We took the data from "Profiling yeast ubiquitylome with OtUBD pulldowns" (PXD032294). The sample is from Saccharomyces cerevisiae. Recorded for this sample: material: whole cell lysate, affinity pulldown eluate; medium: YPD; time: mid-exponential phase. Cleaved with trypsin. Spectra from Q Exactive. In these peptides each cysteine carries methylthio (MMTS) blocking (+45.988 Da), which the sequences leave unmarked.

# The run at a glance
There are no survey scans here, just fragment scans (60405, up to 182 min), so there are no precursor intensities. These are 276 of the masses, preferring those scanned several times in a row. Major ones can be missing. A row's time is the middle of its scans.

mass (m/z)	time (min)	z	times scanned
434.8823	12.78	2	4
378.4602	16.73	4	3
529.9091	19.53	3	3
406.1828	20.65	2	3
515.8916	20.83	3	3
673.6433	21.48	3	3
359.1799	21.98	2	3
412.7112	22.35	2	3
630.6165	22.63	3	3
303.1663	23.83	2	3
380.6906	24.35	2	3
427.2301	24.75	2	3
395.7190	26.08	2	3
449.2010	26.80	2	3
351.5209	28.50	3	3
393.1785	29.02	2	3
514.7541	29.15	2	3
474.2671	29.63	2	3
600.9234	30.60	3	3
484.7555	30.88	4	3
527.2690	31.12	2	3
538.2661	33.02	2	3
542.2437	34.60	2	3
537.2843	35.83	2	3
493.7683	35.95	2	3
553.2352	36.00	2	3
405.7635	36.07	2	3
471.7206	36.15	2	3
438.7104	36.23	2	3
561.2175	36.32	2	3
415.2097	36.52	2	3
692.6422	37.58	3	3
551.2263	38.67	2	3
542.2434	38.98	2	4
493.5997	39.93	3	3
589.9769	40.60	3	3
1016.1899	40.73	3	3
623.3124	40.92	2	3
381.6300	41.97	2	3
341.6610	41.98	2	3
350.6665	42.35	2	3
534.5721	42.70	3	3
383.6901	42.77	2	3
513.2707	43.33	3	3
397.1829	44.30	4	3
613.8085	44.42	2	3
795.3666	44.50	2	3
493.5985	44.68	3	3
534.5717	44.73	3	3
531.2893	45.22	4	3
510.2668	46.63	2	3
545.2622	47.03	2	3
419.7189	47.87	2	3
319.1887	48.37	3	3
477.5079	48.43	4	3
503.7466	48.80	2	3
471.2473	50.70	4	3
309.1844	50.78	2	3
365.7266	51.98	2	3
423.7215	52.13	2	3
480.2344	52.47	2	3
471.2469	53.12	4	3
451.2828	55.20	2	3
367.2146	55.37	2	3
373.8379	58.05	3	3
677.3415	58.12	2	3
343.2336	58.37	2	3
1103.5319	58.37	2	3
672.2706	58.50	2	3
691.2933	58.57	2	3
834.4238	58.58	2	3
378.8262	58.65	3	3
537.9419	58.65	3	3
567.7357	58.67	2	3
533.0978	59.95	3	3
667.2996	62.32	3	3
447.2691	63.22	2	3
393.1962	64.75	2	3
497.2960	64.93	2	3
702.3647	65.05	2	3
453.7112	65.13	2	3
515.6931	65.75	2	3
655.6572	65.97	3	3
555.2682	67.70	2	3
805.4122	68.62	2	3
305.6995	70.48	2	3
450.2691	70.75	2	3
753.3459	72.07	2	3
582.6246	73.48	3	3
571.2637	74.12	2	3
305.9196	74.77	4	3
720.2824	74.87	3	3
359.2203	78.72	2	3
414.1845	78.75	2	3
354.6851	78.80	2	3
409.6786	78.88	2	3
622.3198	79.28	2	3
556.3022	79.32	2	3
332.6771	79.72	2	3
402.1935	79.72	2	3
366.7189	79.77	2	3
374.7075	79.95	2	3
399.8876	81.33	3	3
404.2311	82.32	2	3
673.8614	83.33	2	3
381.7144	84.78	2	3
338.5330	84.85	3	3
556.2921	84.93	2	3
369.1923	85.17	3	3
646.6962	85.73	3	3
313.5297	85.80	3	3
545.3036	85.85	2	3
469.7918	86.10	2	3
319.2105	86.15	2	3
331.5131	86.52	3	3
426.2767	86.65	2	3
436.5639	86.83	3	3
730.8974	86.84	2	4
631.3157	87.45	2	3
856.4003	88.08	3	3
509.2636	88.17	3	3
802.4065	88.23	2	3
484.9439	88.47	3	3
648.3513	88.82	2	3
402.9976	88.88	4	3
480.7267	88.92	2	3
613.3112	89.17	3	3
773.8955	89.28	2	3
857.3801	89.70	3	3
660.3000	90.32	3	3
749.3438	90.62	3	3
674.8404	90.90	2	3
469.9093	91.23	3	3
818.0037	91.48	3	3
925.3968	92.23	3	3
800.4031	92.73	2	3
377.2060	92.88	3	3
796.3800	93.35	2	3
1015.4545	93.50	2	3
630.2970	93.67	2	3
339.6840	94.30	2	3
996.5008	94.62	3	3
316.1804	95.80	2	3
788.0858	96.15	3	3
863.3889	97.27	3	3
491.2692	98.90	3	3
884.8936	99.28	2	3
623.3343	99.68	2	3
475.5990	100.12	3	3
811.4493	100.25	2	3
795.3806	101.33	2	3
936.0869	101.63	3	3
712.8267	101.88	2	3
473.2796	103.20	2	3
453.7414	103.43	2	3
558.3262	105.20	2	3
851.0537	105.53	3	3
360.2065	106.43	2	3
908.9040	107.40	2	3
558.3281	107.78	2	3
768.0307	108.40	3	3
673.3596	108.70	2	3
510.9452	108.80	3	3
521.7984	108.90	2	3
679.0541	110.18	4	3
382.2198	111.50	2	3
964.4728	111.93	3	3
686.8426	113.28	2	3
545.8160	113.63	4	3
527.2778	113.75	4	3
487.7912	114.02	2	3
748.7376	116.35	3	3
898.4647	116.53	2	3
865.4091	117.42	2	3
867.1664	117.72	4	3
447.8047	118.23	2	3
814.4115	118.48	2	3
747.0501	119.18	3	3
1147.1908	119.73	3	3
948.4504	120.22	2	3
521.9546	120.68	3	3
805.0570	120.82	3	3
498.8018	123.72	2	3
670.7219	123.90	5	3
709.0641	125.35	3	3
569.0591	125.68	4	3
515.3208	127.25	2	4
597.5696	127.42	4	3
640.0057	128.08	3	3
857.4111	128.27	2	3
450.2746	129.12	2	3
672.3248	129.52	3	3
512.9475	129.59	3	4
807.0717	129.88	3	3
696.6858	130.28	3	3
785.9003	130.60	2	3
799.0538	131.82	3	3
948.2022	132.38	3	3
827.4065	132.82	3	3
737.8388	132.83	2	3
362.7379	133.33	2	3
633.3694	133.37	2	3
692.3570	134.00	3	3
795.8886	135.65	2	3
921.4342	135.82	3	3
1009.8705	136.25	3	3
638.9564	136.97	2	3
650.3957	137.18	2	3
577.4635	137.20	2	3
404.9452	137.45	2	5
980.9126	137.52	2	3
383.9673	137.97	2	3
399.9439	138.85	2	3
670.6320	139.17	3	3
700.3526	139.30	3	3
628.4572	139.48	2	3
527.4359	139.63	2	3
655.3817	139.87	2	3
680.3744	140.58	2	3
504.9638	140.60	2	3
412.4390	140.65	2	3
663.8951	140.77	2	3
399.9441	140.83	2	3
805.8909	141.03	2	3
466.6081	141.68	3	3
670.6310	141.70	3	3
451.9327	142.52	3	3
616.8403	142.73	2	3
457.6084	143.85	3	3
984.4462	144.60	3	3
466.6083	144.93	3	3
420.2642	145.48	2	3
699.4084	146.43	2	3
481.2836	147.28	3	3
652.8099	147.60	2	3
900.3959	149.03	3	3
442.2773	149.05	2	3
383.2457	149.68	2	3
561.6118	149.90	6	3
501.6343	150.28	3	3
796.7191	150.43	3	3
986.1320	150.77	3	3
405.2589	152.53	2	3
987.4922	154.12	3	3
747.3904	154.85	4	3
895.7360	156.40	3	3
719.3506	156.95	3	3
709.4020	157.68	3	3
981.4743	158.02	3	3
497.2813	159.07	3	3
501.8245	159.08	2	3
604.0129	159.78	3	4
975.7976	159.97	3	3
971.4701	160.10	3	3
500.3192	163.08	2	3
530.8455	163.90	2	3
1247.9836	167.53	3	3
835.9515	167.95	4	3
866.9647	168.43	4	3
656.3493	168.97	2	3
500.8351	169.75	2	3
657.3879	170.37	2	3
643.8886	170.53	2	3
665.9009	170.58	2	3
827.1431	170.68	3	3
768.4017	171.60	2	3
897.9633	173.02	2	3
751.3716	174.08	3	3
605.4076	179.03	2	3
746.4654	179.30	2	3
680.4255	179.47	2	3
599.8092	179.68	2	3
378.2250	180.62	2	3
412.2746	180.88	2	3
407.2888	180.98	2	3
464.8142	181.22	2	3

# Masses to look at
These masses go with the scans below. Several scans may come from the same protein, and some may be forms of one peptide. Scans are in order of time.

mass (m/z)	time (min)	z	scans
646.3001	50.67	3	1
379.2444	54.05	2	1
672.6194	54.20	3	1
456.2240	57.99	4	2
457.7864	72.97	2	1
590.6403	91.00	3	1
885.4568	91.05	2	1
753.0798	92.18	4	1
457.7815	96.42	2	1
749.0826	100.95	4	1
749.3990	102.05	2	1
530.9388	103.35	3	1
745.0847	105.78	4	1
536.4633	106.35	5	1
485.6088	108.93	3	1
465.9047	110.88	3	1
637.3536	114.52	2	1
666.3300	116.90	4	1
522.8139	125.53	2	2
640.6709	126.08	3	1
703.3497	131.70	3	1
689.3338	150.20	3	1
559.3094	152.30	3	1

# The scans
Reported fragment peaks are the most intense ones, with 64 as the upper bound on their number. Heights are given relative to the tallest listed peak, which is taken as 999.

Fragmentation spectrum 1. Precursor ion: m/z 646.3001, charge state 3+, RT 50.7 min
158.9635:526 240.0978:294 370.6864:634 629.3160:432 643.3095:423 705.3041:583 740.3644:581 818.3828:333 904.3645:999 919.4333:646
Fragment matches: y6 at 705.30, y7 +I at 818.38, y8 +T at 919.43, b8 at 904.36, b12-NH3^2 at 643.31
Candidate: KDTDSENNITIAQDDEK with an M+1 precursor - 90%

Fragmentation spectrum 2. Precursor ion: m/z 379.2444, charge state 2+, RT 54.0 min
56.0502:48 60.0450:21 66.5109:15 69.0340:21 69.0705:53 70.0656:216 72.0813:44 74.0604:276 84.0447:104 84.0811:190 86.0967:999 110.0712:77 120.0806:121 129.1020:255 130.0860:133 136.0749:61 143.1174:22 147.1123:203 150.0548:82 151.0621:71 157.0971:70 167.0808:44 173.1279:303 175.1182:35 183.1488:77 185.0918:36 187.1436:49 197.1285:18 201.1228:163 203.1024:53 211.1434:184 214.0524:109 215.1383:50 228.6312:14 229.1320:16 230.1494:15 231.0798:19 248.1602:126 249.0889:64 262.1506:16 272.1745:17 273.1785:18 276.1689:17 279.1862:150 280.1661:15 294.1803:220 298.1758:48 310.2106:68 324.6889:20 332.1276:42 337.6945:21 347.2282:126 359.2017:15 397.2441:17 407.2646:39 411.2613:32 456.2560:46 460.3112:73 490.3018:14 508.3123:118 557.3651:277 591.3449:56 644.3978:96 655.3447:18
Fragment matches: y1 +K at 147.11, y2 +T at 248.16, y3 +V at 347.23, y4 +L at 460.31, y5 +P at 557.37, y5^2 at 279.19, y6 +S at 644.40, b2 +IS at 201.12, b3 +P at 298.18, b4 +L at 411.26, y1-H2O at 129.10, y1-NH3 at 130.09, y2-H2O at 230.15, b3-H2O at 280.17, a2 at 173.13, int SP-CO at 157.10, int SP-H2O at 167.08, int PL-CO at 183.15, int SP at 185.09, int PL at 211.14, int PLV at 310.21, int SPLV at 397.24, immonium S at 60.05, immonium P at 70.07, immonium V at 72.08, immonium T at 74.06, immonium K-NH3 at 84.08, immonium L/I at 86.10
Candidate: ISPLVTK - 99%

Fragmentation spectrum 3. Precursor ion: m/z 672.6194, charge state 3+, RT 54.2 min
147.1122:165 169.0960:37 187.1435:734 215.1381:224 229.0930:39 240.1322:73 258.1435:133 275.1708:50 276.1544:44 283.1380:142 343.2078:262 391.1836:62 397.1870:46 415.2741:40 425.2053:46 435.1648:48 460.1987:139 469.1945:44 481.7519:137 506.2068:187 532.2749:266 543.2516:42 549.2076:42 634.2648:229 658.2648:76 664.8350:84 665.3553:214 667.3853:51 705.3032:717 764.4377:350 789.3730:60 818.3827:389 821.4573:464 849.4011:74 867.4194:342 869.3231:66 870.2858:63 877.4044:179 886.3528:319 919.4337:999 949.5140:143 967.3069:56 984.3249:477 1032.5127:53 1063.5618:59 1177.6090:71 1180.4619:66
Fragment matches: y1 +K at 147.11, y2 +E at 276.15, y3 +D at 391.18, y4 +D at 506.21, y5 +Q at 634.26, y6 +A at 705.30, y7 +I at 818.38, y8 +T at 919.43, y9 +I at 1032.51, b4 at 460.20, b7 +S(ph)EN at 870.29, b8 +N at 984.32, b9^2 +I at 549.21, y2-H2O at 258.14, b6-H3PO4 at 658.26, b8-H3PO4 at 886.35, b8-NH3 at 967.31, int IT-CO at 187.14, int IT at 215.14, int NN at 229.09
Candidate: KDTDS(ph)ENNITIAQDDEK - 95%

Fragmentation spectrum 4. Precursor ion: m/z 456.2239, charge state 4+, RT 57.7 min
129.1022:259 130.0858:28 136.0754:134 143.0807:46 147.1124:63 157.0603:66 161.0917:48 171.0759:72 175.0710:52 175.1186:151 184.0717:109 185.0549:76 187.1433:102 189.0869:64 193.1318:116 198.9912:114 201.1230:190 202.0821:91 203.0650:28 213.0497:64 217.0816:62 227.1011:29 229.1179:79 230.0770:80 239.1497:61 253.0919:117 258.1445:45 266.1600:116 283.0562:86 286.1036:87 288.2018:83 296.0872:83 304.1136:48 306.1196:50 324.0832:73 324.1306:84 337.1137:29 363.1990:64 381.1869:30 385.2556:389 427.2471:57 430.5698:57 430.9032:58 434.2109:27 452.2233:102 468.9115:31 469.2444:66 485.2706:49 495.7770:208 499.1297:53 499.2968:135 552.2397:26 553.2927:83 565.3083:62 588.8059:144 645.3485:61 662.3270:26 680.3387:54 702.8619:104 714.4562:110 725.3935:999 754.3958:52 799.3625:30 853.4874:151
Fragment matches: y1 +R at 175.12, y2 +I at 288.20, y3 +P at 385.26, y3^2 at 193.13, y4 +N at 499.30, y6 +PE at 725.39, y6^2 at 363.20, y7 +K at 853.49, y7^2 at 427.25, y8^2 +H at 495.78, y9^2 +D at 553.29, y10^2 +A at 588.81, y11^2 +L at 645.35, y11^3 at 430.57, y12^2 +D at 702.86, y12^3 at 468.91, b2 +ND at 230.08, b2-NH3 at 213.05, a2 at 202.08, int ST-CO at 161.09, int ST-H2O at 171.08, int DS-CO at 175.07, int DS-H2O at 185.05, int ST at 189.09, int DL-CO at 201.12, int DS at 203.07, int TD at 217.08, int PE at 227.10, int DL at 229.12, int DH at 253.09, int HK at 266.16, int DST-H2O at 286.10, int DST at 304.11, int ADH at 324.13, int DHK at 381.19, int ADHK at 452.22, y11^3+i at 430.90
Candidate: NDSTDLADHKPENPIR - 99%

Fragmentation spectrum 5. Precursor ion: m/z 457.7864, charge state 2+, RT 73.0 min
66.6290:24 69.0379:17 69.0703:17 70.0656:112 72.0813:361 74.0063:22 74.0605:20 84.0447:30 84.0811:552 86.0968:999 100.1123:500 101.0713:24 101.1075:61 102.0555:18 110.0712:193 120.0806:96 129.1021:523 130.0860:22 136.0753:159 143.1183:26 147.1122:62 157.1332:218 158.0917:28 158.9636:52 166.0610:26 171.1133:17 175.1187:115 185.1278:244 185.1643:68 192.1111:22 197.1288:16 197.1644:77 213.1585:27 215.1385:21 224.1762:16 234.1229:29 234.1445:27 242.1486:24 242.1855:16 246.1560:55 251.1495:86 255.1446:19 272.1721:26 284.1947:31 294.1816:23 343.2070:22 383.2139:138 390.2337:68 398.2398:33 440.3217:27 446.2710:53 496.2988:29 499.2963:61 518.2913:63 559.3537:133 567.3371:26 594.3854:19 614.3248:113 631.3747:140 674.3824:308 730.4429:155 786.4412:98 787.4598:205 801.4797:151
Fragment matches: y1 +K at 147.11, y2 +S at 234.14, y4 +GV at 390.23, y5 +Q at 518.29, y6 +L at 631.37, y7 +V at 730.44, y8 +A at 801.48, b2 +IA at 185.13, b3 +V at 284.19, y1-H2O at 129.10, y1-NH3 at 130.09, a2 at 157.13, int VLQG at 398.24, immonium V at 72.08, immonium Q-NH3 at 84.04, immonium K-NH3 at 84.08, immonium L/I at 86.10, immonium Q at 101.07, immonium K at 101.11
Candidate: IAVLQGVSK - 99%
Likely also present: KIDLASIR/2 at m/z 458.29, with y1 at 175.12, b2 at 242.19, y4 at 446.27, y5 at 559.35, y6 at 674.38, y7 at 787.46

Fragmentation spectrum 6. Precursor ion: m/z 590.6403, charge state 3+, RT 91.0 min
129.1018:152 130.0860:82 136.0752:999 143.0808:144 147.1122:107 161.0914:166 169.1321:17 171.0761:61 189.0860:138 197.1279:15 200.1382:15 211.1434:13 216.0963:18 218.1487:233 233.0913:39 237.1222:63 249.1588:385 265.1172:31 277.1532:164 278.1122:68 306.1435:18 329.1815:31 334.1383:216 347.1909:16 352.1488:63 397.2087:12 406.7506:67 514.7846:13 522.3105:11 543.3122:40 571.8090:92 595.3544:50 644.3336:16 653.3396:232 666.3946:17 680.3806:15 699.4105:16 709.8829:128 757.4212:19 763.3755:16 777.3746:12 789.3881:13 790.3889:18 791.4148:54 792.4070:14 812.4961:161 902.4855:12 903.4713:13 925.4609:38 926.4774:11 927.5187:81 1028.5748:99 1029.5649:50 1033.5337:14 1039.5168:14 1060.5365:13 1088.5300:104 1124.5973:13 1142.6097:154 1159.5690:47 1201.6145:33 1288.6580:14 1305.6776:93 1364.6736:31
Fragment matches: y1 +K at 147.11, y2 +A at 218.15, y3 +E at 347.19, y5 +PV at 543.31, y6 +R at 699.41, y7 +L at 812.50, y7^2 at 406.75, y8 +D at 927.52, y9 +T at 1028.57, y9^2 at 514.78, y10 +N at 1142.61, y10^2 at 571.81, y11 +Y at 1305.68, y11^2 at 653.34, y12^2 +L at 709.88, y13^2 +Y at 791.41, b2 +ST at 189.09, b3 +Y at 352.15, y1-H2O at 129.10, y1-NH3 at 130.09, y2-H2O at 200.14, y3-H2O at 329.18, y10-H2O at 1124.60, y11-NH3 at 1288.66, y11-H2O^2 at 644.33, b2-H2O at 171.08, b3-H2O at 334.14, a2 at 161.09, int PV-CO at 169.13, int PV at 197.13, int NT at 216.10, int TY-CO at 237.12, int YL-CO at 249.16, int TY at 265.12, int YL at 277.15, int YN at 278.11, int PVEA at 397.21, immonium Y at 136.08
Candidate: STYLYNTDLRPVEAK - 99%

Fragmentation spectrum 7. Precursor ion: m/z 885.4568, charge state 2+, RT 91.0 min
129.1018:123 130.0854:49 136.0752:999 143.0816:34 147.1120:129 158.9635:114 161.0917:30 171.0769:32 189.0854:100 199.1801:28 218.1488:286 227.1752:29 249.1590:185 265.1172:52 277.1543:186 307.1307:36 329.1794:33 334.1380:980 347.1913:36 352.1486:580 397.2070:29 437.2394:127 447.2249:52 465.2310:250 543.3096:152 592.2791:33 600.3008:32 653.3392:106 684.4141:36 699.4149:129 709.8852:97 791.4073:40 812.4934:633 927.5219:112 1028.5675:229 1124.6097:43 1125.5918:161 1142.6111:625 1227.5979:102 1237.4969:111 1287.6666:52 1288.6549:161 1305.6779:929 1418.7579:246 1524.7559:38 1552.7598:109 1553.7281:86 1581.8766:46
Same neutral mass as scan 6, in a different charge state and at about the same time. Recurring here: that scan's y7, y8, y9, y10, y11, y11^2, y12^2 and y13^2.
Fragment matches: y1 +K at 147.11, y2 +A at 218.15, y3 +E at 347.19, y5 +PV at 543.31, y6 +R at 699.41, y7 +L at 812.49, y8 +D at 927.52, y9 +T at 1028.57, y10 +N at 1142.61, y11 +Y at 1305.68, y11^2 at 653.34, y12 +L at 1418.76, y12^2 at 709.89, y13^2 +Y at 791.41, b2 +ST at 189.09, b3 +Y at 352.15, b4 +L at 465.23, b10 at 1227.60, b13 +PVE at 1552.76, y1-H2O at 129.10, y1-NH3 at 130.09, y3-H2O at 329.18, y10-H2O at 1124.61, y10-NH3 at 1125.59, y11-H2O at 1287.67, y11-NH3 at 1288.65, b2-H2O at 171.08, b3-H2O at 334.14, b4-H2O at 447.22, a2 at 161.09, a4 at 437.24, a13 at 1524.76, int YL-CO at 249.16, int TY at 265.12, int YL at 277.15, int PVEA at 397.21, immonium Y at 136.08
Candidate: STYLYNTDLRPVEAK - 99%

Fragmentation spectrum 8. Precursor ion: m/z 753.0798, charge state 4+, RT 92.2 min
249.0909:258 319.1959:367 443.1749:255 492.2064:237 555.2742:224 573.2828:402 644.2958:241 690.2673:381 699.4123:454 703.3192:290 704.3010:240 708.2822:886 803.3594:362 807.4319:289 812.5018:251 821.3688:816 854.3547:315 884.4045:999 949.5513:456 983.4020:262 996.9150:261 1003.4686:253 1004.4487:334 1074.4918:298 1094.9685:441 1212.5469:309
Fragment matches: y3 +ATK at 319.20, y8 at 854.35, y9 +E at 983.40, y11 +TK at 1212.55, y19^2 at 1094.97, b2 +TM(ox) at 249.09, b4 +KD at 492.21, b6 +DT at 708.28, b7 +I at 821.37, y7-CH4SO at 703.32, b6-H2O at 690.27, b7-H2O at 803.36, int PTED at 443.17
Candidate: TM(ox)KDDTIPTEDYEEITKESEM(ox)GDATK - 90%

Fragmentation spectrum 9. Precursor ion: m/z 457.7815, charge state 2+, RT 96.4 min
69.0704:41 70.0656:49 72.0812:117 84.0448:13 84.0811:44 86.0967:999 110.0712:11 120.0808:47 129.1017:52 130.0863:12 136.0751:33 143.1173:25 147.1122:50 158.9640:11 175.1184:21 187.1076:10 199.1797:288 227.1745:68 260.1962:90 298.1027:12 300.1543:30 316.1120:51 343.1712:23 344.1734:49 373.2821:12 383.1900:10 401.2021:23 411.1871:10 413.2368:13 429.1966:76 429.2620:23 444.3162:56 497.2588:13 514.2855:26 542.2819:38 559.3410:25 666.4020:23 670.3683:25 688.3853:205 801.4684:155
Fragment matches: y1 +K at 147.11, y2 +L at 260.20, y3 +L at 373.28, y4 +A at 444.32, y5 +D at 559.34, y6 +E at 688.39, y7 +L at 801.47, b2 +IL at 227.17, b5 +EDA at 542.28, y1-H2O at 129.10, y1-NH3 at 130.09, y6-H2O at 670.37, a2 at 199.18, a5 at 514.29, int EDA-H2O at 298.10, int DAL at 300.15, int EDA at 316.11, int DALL at 413.24, int LEDA at 429.20, immonium E-H2O at 84.04, immonium K-NH3 at 84.08, immonium L/I at 86.10
Candidate: ILEDALLK - 99%

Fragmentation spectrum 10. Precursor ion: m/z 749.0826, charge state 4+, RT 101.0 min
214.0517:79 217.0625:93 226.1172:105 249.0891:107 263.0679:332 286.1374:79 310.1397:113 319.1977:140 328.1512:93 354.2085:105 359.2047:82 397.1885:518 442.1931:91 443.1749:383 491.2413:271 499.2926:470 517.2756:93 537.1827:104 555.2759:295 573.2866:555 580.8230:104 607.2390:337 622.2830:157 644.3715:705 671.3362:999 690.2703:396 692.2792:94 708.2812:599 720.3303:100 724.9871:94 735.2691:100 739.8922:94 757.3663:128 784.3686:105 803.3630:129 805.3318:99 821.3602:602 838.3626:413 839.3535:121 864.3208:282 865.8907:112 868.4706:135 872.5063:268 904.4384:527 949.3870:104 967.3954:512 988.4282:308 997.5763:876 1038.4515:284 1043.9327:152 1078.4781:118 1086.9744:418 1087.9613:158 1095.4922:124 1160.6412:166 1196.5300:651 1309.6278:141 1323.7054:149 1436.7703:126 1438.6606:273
Relative to scan 8, this peptide measures about 15.99 Da lighter. The peaks in common include scan 8's b2, b6, b7 and y3. Shifted by that mass, divided by the ion's charge: that scan's y8 to 838.36, y9 to 967.40, y19^2 to 1086.97.
Fragment matches: y3 +ATK at 319.20, y5 +GD at 491.24, y6 +M at 622.28, y8 +SE at 838.36, y9 +E at 967.40, y10 +K at 1095.49, y11 +T at 1196.53, y12 +I at 1309.63, y13 +E at 1438.66, y14^2 +E at 784.37, y15^2 +Y at 865.89, y18^2 +TED at 1038.45, y19^2 +P at 1086.97, y19^3 at 724.99, b2 +TM(ox) at 249.09, b5 +KDD at 607.24, b6 +T at 708.28, b7 +I at 821.36, b18^2 at 1078.48, y9-H2O at 949.39, b6-H2O at 690.27, b7-CH4SO at 757.37, b7-H2O at 803.36, int PTE-H2O at 310.14, int PTE at 328.15, int PTED at 443.17, int EDYE at 537.18
Candidate: TM(ox)KDDTIPTEDYEEITKESEMGDATK - 99%

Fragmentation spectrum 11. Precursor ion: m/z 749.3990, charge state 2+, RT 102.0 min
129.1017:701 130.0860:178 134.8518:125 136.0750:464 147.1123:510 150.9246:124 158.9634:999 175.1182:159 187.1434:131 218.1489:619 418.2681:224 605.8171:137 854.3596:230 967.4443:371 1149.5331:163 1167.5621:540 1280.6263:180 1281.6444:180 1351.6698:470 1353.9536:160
Fragment matches: y1 +K at 147.11, y2 +A at 218.15, y4 +SL at 418.27, b7 at 854.36, b8 +L at 967.44, b10 +IS at 1167.56, b12 +LA at 1351.67, y1-H2O at 129.10, y1-NH3 at 130.09
Candidate: (pyro)-QEAQREELISLAK - 99%

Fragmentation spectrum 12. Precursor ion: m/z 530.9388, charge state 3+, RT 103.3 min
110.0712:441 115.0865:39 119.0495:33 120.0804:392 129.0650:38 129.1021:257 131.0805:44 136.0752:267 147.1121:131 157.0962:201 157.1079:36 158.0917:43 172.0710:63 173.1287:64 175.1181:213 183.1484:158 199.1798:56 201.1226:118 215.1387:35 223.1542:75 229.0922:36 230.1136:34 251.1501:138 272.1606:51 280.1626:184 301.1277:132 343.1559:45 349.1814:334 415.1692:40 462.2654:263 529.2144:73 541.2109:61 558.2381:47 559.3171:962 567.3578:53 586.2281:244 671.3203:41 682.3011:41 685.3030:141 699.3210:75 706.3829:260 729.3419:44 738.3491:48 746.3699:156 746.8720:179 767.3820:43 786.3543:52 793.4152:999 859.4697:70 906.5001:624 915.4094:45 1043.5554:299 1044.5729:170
Fragment matches: y1 +R at 175.12, y3 +SS at 349.18, y4 +I at 462.27, y5 +P at 559.32, y5^2 at 280.16, y6 +F at 706.38, y7 +S at 793.42, y8 +I at 906.50, y9 +H at 1043.56, y13^2 at 746.37, b2 +VG at 157.10, b6 at 685.30, b6^2 at 343.16, y1-H2O at 157.11, y1-NH3 at 158.09, a2 at 129.10, int GN at 172.07, int IS-CO at 173.13, int IS at 201.12, int HI-CO at 223.15, int NN at 229.09, int HI at 251.15, int YH at 301.13, int NYH at 415.17, int NNYH at 529.21, immonium H at 110.07, immonium F at 120.08, immonium Y at 136.08, y13^2+i at 746.87
Candidate: VGNNYHISFPISSR - 99%

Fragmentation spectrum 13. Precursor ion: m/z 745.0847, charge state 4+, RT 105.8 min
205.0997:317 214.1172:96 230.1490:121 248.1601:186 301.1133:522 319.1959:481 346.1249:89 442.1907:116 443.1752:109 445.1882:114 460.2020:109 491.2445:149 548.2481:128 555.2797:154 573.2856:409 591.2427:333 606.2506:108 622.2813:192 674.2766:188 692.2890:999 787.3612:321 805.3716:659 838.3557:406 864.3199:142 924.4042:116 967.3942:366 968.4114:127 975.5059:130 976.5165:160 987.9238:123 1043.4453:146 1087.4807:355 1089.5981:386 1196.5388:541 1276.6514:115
Against scan 10, the neutral mass is about 15.99 Da lighter. Shared peaks include that scan's y3, y5, y6, y8, y9 and y11. Moved by the same mass: that scan's b5 to 591.24, b6 to 692.29, b7 to 805.37.
Fragment matches: y2 +TK at 248.16, y3 +A at 319.20, y5 +GD at 491.24, y6 +M at 622.28, y8 +SE at 838.36, y9 +E at 967.39, y10^2 +K at 548.25, y11 +T at 1196.54, y17^2 at 987.92, b5 at 591.24, b6 +T at 692.29, b7 +I at 805.37, y2-H2O at 230.15, b6-H2O at 674.28, b7-H2O at 787.36, a2 at 205.10, int TED at 346.12, int PTED at 443.18, int DDTI at 445.19, int KDDT at 460.20
Candidate: TMKDDTIPTEDYEEITKESEMGDATK - 90%

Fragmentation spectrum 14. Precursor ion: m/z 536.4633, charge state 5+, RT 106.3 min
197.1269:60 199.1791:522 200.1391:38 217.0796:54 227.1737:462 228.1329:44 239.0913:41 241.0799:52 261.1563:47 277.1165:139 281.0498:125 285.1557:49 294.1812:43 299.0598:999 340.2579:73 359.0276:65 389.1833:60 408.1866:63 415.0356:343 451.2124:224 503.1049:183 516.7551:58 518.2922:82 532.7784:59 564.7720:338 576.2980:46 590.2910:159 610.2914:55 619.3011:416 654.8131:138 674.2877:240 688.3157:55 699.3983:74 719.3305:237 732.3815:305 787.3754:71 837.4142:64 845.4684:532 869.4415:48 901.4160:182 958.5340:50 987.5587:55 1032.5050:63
Fragment matches: y2 +NK at 261.16, y3 +M(ox) at 408.19, y5 +HE at 674.29, y6 +L at 787.38, y7 +N at 901.42, y7^2 at 451.21, y10^2 +GAV at 564.77, b2 +TD at 217.08, b8 at 869.44, b9 +Y at 1032.51, b9^2 at 516.76, b10^2 +F at 590.29, b11^2 +E at 654.81, b12^2 +E at 719.33, y5-CH4SO at 610.29, y7-CH4SO at 837.41, y10-CH4SO^2 at 532.78, int GAV at 228.13, int AVN at 285.16
Candidate: TDKDGRPVYFEELGAVNLHEM(ox)NK - 99%

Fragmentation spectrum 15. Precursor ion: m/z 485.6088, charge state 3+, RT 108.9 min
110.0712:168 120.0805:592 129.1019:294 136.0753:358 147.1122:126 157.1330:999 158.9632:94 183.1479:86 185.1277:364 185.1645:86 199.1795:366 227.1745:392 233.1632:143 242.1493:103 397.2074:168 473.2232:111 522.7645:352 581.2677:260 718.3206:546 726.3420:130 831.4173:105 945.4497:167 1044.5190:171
Fragment matches: y4 at 581.27, y5 +H at 718.32, y6 +L at 831.42, y7 +N at 945.45, y7^2 at 473.22, y8 +V at 1044.52, y8^2 at 522.76, b2 +AI at 185.13, a2 at 157.13, int IL-CO at 199.18, int IL at 227.17, immonium H at 110.07, immonium Y at 136.08
Candidate: AILLVNLHEYNR - 99%

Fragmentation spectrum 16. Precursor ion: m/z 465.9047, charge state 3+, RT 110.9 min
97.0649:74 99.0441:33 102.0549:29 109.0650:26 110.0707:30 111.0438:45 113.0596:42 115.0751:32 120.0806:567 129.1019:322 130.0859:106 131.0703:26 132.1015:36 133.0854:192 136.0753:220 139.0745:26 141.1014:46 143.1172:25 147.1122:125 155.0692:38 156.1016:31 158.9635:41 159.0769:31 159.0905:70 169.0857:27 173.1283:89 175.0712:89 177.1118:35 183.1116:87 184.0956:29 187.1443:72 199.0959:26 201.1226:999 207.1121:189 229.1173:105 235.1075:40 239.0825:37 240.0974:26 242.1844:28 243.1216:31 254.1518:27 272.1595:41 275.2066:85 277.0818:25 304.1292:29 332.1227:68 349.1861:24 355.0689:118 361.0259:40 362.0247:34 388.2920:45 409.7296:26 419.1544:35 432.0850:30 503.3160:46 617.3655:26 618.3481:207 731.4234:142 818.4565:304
Fragment matches: y1 +K at 147.11, y2 +K at 275.21, y3 +L at 388.29, y4 +D at 503.32, y5 +D at 618.35, y6 +I at 731.42, y7 +S at 818.46, y7^2 at 409.73, b2 +DL at 229.12, y1-H2O at 129.10, y1-NH3 at 130.09, a2 at 201.12, int SF-CO at 207.11, int SF at 235.11, int LK at 242.18, immonium F at 120.08
Candidate: DLDSFSIDDLKK - 99%

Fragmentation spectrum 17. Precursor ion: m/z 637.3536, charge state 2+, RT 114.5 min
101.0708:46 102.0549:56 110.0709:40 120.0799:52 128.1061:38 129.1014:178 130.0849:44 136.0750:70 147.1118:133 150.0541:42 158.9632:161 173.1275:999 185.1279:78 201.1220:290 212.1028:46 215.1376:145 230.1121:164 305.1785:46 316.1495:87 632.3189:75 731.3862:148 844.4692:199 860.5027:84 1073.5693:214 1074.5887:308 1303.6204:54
Fragment matches: y1 +K at 147.11, y5 at 632.32, y6 +V at 731.39, y7 +L at 844.47, y9 +TQ at 1073.57, b2 +TV at 201.12, y1-H2O at 129.10, y1-NH3 at 130.08, a2 at 173.13, int TQ-H2O at 212.10, int TQ at 230.11, immonium Q at 101.07, immonium E at 102.05
Candidate: TVTQLVNELEK - 99%

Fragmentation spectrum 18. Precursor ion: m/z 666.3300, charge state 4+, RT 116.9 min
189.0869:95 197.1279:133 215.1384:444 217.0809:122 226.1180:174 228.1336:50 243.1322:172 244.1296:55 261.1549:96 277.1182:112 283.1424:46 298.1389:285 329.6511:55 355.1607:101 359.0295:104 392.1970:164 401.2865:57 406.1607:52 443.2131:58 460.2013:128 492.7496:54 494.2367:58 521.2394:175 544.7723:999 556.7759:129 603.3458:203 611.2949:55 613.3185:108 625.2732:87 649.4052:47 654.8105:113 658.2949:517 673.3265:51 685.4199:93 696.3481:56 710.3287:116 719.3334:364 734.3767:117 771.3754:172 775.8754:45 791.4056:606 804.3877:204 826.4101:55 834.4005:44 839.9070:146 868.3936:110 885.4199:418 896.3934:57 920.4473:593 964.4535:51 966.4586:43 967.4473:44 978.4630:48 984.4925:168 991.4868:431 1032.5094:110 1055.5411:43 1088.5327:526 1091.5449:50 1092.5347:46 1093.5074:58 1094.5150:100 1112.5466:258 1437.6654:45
Relative to scan 14, the neutral mass is about 15.99 Da lighter. The peaks in common include scan 14's b2, b9, b11^2, b12^2 and y2. Moved by the same mass, divided by the ion's charge: that scan's y3 to 392.20, y5 to 658.29, y6 to 771.38, y7 to 885.42, y7^2 to 443.21.
Fragment matches: y2 +NK at 261.15, y3 +M at 392.20, y4 +E at 521.24, y5 +H at 658.29, y5^2 at 329.65, y6 +L at 771.38, y7 +N at 885.42, y7^2 at 443.21, y8 +V at 984.49, y8^2 at 492.75, y9 +A at 1055.54, y10 +G at 1112.55, y10^2 at 556.78, y11^2 +L at 613.32, b2 +TD at 217.08, b4 +KD at 460.20, b6 +GR at 673.33, b9 +PVY at 1032.51, b11^2 +FE at 654.81, b12 +E at 1437.67, b12^2 at 719.33, b13^2 +L at 775.88, b14^2 +G at 804.39, b15^2 +A at 839.91, y2-NH3 at 244.13, y7-NH3 at 868.39, b12-H2O^2 at 710.33, a2 at 189.09, int PV at 197.13, int EL-CO at 215.14, int NL at 228.13, int EL at 243.13, int FE at 277.12, int FEE at 406.16, int NLHE at 494.24
Candidate: TDKDGRPVYFEELGAVNLHEMNK - 99%

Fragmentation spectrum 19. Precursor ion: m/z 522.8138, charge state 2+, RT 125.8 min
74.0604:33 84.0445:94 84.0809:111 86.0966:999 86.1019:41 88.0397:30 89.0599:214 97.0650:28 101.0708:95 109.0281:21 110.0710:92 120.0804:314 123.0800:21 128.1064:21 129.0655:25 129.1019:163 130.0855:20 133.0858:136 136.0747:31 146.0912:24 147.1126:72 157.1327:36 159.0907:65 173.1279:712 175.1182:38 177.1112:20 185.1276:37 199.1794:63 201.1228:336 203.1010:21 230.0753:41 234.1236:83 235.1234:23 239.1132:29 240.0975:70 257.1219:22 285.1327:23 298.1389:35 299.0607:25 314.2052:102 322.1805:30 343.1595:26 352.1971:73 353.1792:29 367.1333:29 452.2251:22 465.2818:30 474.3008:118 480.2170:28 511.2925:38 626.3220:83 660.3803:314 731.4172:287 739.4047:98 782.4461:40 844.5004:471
Fragment matches: y1 +R at 175.12, y4 +SVI at 474.30, y5 +W at 660.38, y6 +A at 731.42, y7 +L at 844.50, b2 +TV at 201.12, b3 +L at 314.21, y5-NH3^2 at 322.18, b7-H2O at 739.40, a1 at 74.06, a2 at 173.13, int LA-CO at 157.13, int LA at 185.13, immonium L/I at 86.10, immonium W at 159.09
Candidate: TVLAWSVIR - 99%

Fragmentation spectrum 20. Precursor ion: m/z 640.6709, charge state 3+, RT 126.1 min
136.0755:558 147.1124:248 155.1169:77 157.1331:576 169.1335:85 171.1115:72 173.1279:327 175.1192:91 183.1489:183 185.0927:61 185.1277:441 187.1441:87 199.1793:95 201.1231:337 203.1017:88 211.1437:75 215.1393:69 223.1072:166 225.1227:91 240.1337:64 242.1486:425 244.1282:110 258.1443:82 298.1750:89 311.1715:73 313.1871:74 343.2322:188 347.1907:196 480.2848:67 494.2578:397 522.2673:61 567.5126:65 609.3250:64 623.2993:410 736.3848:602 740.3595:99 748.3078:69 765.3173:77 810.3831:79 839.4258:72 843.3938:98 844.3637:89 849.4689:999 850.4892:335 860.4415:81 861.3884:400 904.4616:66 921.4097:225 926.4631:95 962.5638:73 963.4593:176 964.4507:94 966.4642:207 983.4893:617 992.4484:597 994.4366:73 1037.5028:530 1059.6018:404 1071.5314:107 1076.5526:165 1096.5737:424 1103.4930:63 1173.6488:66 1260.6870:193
Fragment matches: y1 +K at 147.11, y3 +AE at 347.19, y4 +F at 494.26, y5 +E at 623.30, y6 +L at 736.38, y7 +L at 849.47, y8 +L at 962.56, y9 +P at 1059.60, y10 +N at 1173.65, y11 +S at 1260.69, y15^2 at 860.44, b2 +LS at 201.12, b8 at 861.39, b10 +PL at 1071.53, y2-H2O at 258.14, b8-H2O at 843.39, b8-NH3 at 844.36, a2 at 173.13
Candidate: LSSEDKSNPLLLEFAEK - 99%

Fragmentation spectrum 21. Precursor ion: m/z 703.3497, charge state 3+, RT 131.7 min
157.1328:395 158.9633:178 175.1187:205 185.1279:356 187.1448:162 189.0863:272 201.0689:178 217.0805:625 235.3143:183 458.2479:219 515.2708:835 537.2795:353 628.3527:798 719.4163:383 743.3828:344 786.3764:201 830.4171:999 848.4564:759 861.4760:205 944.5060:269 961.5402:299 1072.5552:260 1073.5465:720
Fragment matches: y1 +R at 175.12, y3 +PW at 458.25, y4 +G at 515.27, y5 +I at 628.35, y6 +D at 743.38, y7 +S at 830.42, b2 +SE at 217.08, a2 at 189.09
Candidate: SEVDESKGGLYLSDIGPWR - 90%

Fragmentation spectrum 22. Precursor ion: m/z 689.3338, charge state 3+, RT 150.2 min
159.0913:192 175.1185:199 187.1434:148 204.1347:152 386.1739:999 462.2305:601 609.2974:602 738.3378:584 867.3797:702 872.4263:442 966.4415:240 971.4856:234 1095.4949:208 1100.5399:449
Fragment matches: y1 +R at 175.12, y4 +GTE at 462.23, y5 +F at 609.30, y6 +E at 738.34, y7 +E at 867.38, y8 +V at 966.44, y9 +E at 1095.49, b6 at 872.43, b7 +V at 971.49, b8 +E at 1100.54, immonium W at 159.09
Candidate: KWLEEWVEVEEFGTER - 99%

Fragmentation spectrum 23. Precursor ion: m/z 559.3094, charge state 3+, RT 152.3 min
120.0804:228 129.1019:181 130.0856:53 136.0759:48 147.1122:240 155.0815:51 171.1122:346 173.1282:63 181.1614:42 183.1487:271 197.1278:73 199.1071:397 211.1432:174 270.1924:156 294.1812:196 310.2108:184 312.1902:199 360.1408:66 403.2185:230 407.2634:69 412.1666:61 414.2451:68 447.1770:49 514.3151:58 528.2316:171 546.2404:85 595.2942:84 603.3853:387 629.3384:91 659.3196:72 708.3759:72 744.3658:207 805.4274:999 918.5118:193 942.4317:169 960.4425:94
Fragment matches: y1 +K at 147.11, y2 +F at 294.18, y3 +L at 407.26, y5 +PV at 603.39, b2 +RL at 270.19, b4 +PF at 514.32, b5 +D at 629.34, b6 +D at 744.37, b8 +ES at 960.44, y1-H2O at 129.10, y1-NH3 at 130.09, b8-H2O at 942.43, int IPV at 310.21, immonium F at 120.08
Candidate: RLPFDDESIPVLFK - 90%
Likely also present: TPLPLCSVIK/2 at m/z 558.81, with b2 at 199.11, b3 at 312.19, y5 at 595.29, y6 at 708.38, y7 at 805.43, y8 at 918.51

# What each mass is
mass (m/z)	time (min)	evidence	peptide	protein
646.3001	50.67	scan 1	KDTDSENNITIAQDDEK with an M+1 precursor	FUI1
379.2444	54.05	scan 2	ISPLVTK	SNF1
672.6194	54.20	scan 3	KDTDS(ph)ENNITIAQDDEK	FUI1
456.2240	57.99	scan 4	NDSTDLADHKPENPIR	FUI1
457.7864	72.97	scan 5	IAVLQGVSK	MET5
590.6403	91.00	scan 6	STYLYNTDLRPVEAK	FUI1
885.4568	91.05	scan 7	STYLYNTDLRPVEAK	FUI1
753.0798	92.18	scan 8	TM(ox)KDDTIPTEDYEEITKESEM(ox)GDATK	FUI1
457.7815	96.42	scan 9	ILEDALLK	IML2
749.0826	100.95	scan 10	TM(ox)KDDTIPTEDYEEITKESEMGDATK	FUI1
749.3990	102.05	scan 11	(pyro)-QEAQREELISLAK	MET5
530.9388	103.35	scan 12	VGNNYHISFPISSR	FUI1
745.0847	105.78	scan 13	TMKDDTIPTEDYEEITKESEMGDATK	FUI1
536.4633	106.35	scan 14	TDKDGRPVYFEELGAVNLHEM(ox)NK	SEC14
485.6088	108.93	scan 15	AILLVNLHEYNR	IML2
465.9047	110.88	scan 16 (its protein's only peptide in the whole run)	DLDSFSIDDLKK	YEL043W (rests on one peptide)
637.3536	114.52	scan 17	TVTQLVNELEK	TRL1
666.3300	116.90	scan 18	TDKDGRPVYFEELGAVNLHEMNK	SEC14
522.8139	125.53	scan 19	TVLAWSVIR	FUI1
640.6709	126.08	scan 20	LSSEDKSNPLLLEFAEK	IML2
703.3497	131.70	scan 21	SEVDESKGGLYLSDIGPWR	SEC14
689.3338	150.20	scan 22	KWLEEWVEVEEFGTER	FUI1
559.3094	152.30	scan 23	RLPFDDESIPVLFK	SNF1

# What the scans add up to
- Scans 1, 3, 4, 6, 7, 8, 10, 12, 13, 19 and 22: 7 peptides of Uridine permease (FUI1, P38196). These scans cover residues 14-39, 52-68, 83-98, 109-123, 183-196, 326-334 and 605-620 of its 639 residues.
- Scans 2 and 23: 2 peptides of Carbon catabolite-derepressing protein kinase (SNF1, P06782). These scans cover residues 249-262 and 493-499 of its 633 residues.
- Scans 5 and 11: 2 peptides of Sulfite reductase [NADPH] subunit beta (MET5, P47169). These scans cover residues 250-258 and 388-400 of its 1442 residues.
- Scans 9, 15 and 20: 3 peptides of Inclusion body clearance protein IML2 (IML2, P47031). These scans cover residues 215-231, 401-408 and 462-473 of its 731 residues.
- Scans 14, 18 and 21: 2 peptides of SEC14 cytosolic factor (SEC14, P24280). These scans cover residues 114-136 and 268-286 of its 304 residues.